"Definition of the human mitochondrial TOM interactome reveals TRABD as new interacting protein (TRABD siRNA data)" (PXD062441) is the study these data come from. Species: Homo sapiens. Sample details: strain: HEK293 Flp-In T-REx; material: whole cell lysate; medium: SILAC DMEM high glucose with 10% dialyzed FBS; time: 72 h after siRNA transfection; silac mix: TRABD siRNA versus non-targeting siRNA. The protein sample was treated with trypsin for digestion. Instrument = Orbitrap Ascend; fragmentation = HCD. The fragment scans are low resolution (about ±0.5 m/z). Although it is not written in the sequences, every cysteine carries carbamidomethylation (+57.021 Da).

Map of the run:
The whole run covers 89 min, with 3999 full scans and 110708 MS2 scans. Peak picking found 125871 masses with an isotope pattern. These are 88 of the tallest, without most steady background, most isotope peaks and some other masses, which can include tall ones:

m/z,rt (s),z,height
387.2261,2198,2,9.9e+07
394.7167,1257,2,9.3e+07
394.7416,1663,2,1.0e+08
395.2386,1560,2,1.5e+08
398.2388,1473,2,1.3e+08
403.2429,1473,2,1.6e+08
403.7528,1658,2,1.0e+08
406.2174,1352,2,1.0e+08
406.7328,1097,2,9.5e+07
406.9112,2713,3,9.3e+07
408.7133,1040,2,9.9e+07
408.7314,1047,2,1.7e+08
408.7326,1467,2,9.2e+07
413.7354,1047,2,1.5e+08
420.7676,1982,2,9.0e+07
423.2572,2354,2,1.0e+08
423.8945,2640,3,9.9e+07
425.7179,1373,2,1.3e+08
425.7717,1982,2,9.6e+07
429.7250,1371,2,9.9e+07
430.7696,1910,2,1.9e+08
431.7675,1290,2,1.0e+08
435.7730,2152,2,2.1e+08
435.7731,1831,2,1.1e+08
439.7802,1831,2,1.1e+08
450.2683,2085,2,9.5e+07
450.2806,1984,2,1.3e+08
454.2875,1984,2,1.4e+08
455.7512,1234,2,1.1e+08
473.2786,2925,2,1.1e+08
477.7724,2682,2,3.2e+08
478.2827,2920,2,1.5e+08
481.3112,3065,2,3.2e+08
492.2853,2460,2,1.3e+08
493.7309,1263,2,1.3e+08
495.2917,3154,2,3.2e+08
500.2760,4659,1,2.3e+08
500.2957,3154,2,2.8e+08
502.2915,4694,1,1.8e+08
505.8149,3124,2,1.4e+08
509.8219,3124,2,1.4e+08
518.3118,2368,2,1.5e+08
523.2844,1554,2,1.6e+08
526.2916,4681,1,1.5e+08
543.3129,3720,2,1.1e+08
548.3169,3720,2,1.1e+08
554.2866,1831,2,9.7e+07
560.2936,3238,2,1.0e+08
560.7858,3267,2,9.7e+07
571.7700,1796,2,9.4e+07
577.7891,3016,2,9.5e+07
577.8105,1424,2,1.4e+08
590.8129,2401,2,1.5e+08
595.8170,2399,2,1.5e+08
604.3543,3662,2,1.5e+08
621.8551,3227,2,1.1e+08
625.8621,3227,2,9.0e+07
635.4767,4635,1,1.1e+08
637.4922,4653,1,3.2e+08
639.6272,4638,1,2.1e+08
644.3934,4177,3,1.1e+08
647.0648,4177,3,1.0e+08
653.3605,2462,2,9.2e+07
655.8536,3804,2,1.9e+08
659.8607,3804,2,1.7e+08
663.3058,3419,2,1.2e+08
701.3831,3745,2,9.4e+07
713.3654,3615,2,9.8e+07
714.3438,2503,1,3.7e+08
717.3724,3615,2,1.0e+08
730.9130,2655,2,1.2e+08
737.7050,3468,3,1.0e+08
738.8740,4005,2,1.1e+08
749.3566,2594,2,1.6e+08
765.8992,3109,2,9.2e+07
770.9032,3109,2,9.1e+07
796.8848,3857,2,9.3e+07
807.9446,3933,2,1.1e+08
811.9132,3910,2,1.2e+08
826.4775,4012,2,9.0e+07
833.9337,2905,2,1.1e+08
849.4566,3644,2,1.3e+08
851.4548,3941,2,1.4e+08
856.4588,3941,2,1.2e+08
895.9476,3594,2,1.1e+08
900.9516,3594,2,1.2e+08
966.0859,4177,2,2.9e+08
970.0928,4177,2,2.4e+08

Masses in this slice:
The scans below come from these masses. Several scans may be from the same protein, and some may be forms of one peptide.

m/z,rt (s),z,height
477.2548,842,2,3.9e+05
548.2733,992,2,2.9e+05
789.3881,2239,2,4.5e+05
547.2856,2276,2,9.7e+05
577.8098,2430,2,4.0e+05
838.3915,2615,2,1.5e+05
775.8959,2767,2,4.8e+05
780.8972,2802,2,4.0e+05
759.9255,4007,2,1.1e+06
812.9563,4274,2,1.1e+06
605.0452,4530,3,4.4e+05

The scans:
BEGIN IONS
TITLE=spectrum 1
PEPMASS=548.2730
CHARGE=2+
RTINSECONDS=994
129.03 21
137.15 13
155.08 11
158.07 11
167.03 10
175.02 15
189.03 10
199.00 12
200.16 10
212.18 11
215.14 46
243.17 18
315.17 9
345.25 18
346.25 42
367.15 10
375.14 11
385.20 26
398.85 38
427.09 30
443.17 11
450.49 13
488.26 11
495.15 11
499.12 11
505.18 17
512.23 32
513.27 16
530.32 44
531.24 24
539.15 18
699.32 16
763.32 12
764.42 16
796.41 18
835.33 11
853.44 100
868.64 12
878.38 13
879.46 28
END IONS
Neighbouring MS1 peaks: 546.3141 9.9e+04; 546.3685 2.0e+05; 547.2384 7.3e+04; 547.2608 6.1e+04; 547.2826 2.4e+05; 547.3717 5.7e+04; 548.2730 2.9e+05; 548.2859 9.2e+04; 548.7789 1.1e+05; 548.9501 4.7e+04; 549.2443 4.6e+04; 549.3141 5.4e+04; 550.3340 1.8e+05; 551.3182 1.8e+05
Fragment ions:
y1 155.08
y3 385.20
y4 513.27
y6 699.32
y7 796.41
y7++ 398.85
y8 853.44
y8++ 427.09
b2 243.17
y1-H2O 137.15
a2 215.14
precursor-H2O++ 539.15
Sequences that fit:
1) LEGPGEQETK[Label:13C(6)15N(2)] (prob. 99%)

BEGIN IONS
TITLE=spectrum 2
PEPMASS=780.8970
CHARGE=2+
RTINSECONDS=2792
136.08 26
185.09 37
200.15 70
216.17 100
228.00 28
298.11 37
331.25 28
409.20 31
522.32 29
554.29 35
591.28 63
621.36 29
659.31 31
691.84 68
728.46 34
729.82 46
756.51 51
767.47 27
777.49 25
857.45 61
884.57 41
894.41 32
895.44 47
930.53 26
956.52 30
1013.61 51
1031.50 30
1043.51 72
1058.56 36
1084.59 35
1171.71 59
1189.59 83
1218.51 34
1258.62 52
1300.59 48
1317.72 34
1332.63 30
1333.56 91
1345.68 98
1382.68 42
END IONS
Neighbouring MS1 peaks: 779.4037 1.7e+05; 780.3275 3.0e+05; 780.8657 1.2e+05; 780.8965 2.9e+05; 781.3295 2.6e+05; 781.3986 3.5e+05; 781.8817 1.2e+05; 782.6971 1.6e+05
Fragment ions:
y1 185.09
y5 554.29
y8 857.45
y9 956.52
y10 1043.51
y10++ 522.32
y13 1300.59
b3-NH3 331.25
Sequences that fit:
1) LFSGLSVSSEGPSQR[Label:13C(6)15N(4)] (prob. 90%)

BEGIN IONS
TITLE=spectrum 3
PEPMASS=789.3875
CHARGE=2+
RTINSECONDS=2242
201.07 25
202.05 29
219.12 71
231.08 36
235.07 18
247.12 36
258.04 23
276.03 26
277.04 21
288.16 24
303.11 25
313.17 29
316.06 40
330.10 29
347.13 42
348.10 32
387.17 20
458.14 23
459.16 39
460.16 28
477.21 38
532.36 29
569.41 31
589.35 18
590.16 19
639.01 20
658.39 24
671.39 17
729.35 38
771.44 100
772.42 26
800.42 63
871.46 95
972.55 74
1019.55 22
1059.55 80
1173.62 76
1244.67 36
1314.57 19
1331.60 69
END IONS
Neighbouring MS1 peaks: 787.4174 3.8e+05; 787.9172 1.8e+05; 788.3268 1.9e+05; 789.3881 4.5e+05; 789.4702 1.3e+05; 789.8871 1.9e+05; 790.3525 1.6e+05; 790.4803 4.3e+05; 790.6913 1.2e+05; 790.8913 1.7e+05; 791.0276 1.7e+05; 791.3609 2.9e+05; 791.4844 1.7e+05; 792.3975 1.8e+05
Fragment ions:
y5 569.41
y6 729.35
y7 800.42
y8 871.46
y9 972.55
y10 1059.55
y11 1173.62
y12 1244.67
y13 1331.60
b2 247.12
y13-NH3 1314.57
b4-H2O 387.17
b6-NH3 589.35
a2 219.12
Sequences that fit:
1) VFSANSTAACTELAK[Label:13C(6)15N(2)] (prob. 99%)

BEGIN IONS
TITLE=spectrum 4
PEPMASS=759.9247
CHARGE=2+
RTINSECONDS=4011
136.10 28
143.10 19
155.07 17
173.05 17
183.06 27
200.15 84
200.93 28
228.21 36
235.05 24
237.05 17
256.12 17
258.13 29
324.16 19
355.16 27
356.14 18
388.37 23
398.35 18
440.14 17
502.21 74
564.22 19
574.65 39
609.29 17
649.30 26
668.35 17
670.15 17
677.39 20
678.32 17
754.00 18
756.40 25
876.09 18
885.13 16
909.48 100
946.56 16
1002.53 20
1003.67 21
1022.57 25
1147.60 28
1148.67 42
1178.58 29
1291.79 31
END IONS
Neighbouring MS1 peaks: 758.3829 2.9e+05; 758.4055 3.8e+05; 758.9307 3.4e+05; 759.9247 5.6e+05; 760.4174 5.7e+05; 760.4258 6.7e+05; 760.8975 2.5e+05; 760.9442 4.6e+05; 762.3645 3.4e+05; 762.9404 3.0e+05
Fragment ions:
y1 155.07
y4 502.21
y5 649.30
y7 909.48
y8 1022.57
y10 1178.58
y11 1291.79
b2 228.21
b4 398.35
b3-NH3 324.16
a2 200.15
imm Y 136.10
Sequences that fit:
1) NIIGVIPYFPYSK[Label:13C(6)15N(2)] (prob. 99%)

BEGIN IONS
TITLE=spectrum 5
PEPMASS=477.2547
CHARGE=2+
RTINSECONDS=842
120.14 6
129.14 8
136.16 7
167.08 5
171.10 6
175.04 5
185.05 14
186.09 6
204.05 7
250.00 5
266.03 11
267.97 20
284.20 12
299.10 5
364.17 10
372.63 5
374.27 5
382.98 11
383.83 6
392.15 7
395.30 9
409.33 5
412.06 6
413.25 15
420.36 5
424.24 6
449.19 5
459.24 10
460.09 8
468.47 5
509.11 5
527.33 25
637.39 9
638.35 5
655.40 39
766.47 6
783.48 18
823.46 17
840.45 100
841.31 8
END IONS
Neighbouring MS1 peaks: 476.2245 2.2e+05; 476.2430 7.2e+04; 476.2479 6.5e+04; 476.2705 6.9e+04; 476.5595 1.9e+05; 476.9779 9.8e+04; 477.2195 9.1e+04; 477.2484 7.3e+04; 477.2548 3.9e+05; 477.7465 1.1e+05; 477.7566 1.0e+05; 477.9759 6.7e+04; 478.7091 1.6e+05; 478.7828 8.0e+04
Fragment ions:
y1 185.05
y2 284.20
y3 413.25
y4 527.33
y5 655.40
y6 783.48
y6++ 392.15
y7 840.45
b2 171.10
b3 299.10
y1-H2O 167.08
y3-H2O 395.30
y5-H2O 637.39
y6-NH3 766.47
y7-NH3 823.46
b4-H2O 409.33
precursor-H2O++ 468.47
y7 isotope 841.31
Sequences that fit:
1) IGQQNEVR[Label:13C(6)15N(4)] (prob. 99%)

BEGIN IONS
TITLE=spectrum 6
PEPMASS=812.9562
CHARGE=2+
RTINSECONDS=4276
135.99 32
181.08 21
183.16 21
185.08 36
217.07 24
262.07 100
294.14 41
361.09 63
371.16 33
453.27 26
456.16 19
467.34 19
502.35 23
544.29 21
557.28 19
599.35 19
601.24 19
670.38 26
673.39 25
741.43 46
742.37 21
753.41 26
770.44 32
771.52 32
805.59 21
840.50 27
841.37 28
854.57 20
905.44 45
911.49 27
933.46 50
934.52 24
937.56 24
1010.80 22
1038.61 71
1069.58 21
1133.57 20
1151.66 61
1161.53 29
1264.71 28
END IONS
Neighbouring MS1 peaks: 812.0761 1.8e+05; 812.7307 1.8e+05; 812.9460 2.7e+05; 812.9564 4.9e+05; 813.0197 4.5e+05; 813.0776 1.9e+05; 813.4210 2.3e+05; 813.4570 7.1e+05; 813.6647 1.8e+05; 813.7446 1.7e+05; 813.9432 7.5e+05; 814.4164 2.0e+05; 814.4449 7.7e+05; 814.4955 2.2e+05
Fragment ions:
y4 544.29
y5 673.39
y7 937.56
y8 1038.61
y9 1151.66
y10 1264.71
b2 262.07
b3 361.09
y9-H2O 1133.57
b4-H2O 456.16
b6-H2O 670.38
imm Y 135.99
Sequences that fit:
1) FNVLLTTYEYIIK[Label:13C(6)15N(2)] (prob. 99%)

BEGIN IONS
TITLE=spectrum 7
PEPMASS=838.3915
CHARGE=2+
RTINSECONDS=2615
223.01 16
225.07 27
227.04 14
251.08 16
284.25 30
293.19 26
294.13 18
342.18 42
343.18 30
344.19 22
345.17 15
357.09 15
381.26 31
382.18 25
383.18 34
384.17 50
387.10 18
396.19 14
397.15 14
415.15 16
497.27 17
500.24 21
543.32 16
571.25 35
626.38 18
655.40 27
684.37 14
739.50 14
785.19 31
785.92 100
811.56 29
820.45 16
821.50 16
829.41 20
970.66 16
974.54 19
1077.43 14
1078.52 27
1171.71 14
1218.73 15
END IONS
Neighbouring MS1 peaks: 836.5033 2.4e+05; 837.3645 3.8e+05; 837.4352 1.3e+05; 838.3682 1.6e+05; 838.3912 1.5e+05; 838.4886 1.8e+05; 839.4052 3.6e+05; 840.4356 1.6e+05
Fragment ions:
y6 655.40
y8 811.56
y9 974.54
y11 1218.73
b2-NH3 227.04
b6-H2O 684.37
precursor-H2O++ 829.41
Sequences that fit:
1) QDVDDEYGVSQALAR[Label:13C(6)15N(4)] (prob. 75%)

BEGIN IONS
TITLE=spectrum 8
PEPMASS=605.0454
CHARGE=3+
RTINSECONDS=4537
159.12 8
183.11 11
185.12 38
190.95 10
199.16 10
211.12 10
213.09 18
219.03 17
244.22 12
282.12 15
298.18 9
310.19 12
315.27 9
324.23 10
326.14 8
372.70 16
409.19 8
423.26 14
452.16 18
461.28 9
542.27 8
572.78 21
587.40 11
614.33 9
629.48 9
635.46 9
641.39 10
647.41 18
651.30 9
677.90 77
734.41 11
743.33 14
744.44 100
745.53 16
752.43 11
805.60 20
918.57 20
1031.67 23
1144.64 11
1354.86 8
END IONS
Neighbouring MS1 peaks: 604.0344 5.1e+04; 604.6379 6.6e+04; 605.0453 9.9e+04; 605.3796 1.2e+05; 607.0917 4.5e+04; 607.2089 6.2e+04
Fragment ions:
y1 185.12
y2 282.12
y6 805.60
y7 918.57
y8 1031.67
y9 1144.64
y9++ 572.78
y10++ 629.48
y11 1354.86
y11++ 677.90
b2 213.09
b6-H2O 651.30
a6 641.39
Sequences that fit:
1) LVFVPLLLLCNIK[Label:13C(6)15N(2)]PR[Label:13C(6)15N(4)] (prob. 99%)

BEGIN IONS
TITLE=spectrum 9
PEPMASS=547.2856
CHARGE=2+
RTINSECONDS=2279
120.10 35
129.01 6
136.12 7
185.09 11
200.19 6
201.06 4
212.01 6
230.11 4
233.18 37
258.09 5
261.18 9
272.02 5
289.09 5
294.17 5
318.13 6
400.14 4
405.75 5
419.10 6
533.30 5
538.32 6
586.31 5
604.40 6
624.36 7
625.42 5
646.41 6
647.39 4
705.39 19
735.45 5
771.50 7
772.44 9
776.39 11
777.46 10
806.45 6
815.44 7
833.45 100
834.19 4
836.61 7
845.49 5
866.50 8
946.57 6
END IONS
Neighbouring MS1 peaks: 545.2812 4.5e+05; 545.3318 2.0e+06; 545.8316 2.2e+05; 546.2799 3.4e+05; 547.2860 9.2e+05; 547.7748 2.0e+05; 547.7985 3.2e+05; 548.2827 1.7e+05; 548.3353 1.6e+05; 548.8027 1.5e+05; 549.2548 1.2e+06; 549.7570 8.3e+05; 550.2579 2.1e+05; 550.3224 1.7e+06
Fragment ions:
y1 185.09
y2 272.02
y3 419.10
y4 533.30
y5 604.40
y6 705.39
y7 776.39
y8 833.45
y9 946.57
b2 261.18
b3 318.13
y5-H2O 586.31
y8-H2O 815.44
a2 233.18
precursor-H2O++ 538.32
Sequences that fit:
1) FIGATANFSR[Label:13C(6)15N(4)] (prob. 99%)

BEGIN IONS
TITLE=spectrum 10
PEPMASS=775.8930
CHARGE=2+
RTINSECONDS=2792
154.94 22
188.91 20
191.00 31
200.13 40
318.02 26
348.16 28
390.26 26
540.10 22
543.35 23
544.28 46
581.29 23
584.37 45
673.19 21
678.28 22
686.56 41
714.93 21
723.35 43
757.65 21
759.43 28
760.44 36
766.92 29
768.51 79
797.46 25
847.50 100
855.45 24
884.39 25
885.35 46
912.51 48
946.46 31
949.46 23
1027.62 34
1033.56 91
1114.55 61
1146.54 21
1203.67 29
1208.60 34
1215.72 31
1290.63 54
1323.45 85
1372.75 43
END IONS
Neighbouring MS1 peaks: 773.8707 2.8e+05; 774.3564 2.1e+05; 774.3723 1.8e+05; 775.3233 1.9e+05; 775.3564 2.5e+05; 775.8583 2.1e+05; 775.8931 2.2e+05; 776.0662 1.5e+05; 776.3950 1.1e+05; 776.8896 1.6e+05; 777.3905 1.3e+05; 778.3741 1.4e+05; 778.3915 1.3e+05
Compared with scan 2, the neutral mass is about 10.01 Da lighter. Moved by the same mass: that scan's y5 to 544.28, y8 to 847.50, y9 to 946.46, y10 to 1033.56, y13 to 1290.63.
Fragment ions:
y3 390.26
y5 544.28
y6 673.19
y7 760.44
y8 847.50
y9 946.46
y10 1033.56
y11 1146.54
y12 1203.67
y13 1290.63
b3 348.16
precursor-H2O++ 766.92
Sequences that fit:
1) LFSGLSVSSEGPSQR (prob. 99%)

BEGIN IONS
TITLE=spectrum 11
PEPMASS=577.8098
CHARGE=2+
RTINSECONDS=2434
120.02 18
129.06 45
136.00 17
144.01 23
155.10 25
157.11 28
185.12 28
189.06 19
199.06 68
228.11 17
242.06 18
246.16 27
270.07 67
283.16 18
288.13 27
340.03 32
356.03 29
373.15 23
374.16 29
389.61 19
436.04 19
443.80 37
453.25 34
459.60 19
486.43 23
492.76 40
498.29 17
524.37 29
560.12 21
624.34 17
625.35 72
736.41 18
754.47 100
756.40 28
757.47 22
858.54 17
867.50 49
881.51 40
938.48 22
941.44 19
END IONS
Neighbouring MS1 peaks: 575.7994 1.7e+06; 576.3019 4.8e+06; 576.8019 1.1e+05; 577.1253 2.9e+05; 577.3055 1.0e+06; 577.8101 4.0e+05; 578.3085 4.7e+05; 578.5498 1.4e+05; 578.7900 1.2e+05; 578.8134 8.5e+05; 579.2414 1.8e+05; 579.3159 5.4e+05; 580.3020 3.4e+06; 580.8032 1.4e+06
Fragment ions:
y1 155.10
y3 340.03
y4 453.25
y5 524.37
y6 625.35
y7 754.47
y8 867.50
y9 938.48
b3 288.13
y7-H2O 736.41
b2-H2O 199.06
b3-H2O 270.07
a2 189.06
a4 373.15
Sequences that fit:
1) DTALETALNAK[Label:13C(6)15N(2)] (prob. 99%)

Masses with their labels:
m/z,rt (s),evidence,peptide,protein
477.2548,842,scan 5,IGQQNEVR[Label:13C(6)15N(4)],SMARCA4 (or a close relative)
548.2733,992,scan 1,LEGPGEQETK[Label:13C(6)15N(2)],SLC29A1
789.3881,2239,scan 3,VFSANSTAACTELAK[Label:13C(6)15N(2)],PRPSAP1
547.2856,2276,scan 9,FIGATANFSR[Label:13C(6)15N(4)],RNASEH2C
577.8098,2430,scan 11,DTALETALNAK[Label:13C(6)15N(2)],SMARCA4
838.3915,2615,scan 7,QDVDDEYGVSQALAR[Label:13C(6)15N(4)] (uncertain),"SMARCA4, if the peptide is right"
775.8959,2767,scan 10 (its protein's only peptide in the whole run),LFSGLSVSSEGPSQR,DLGAP5 (rests on one peptide)
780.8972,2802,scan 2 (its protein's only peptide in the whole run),LFSGLSVSSEGPSQR[Label:13C(6)15N(4)],DLGAP5 (rests on one peptide)
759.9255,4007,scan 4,NIIGVIPYFPYSK[Label:13C(6)15N(2)],PRPSAP1
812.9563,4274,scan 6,FNVLLTTYEYIIK[Label:13C(6)15N(2)],SMARCA4 (or a close relative)
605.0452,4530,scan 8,LVFVPLLLLCNIK[Label:13C(6)15N(2)]PR[Label:13C(6)15N(4)],SLC29A1

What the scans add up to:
- Scans 1 and 8: 2 peptides of Equilibrative nucleoside transporter 1 (SLC29A1, Q99808). These scans cover residues 240-249 and 369-383 of its 456 residues.
- Scans 3 and 4: 2 peptides of Phosphoribosyl pyrophosphate synthase-associated protein 1 (PRPSAP1, Q14558). These scans cover residues 10-24 and 91-103 of its 356 residues.
- Scans 5, 6 and 11: 3 peptides of SWI/SNF-related matrix-associated actin-dependent regulator of chromatin subfamily A member 4 (SMARCA4, P51532). These scans cover residues 427-437, 853-865 and 1193-1200 of its 1647 residues. 2 of the peptides could also come from a close relative. Scan 7 may belong here too.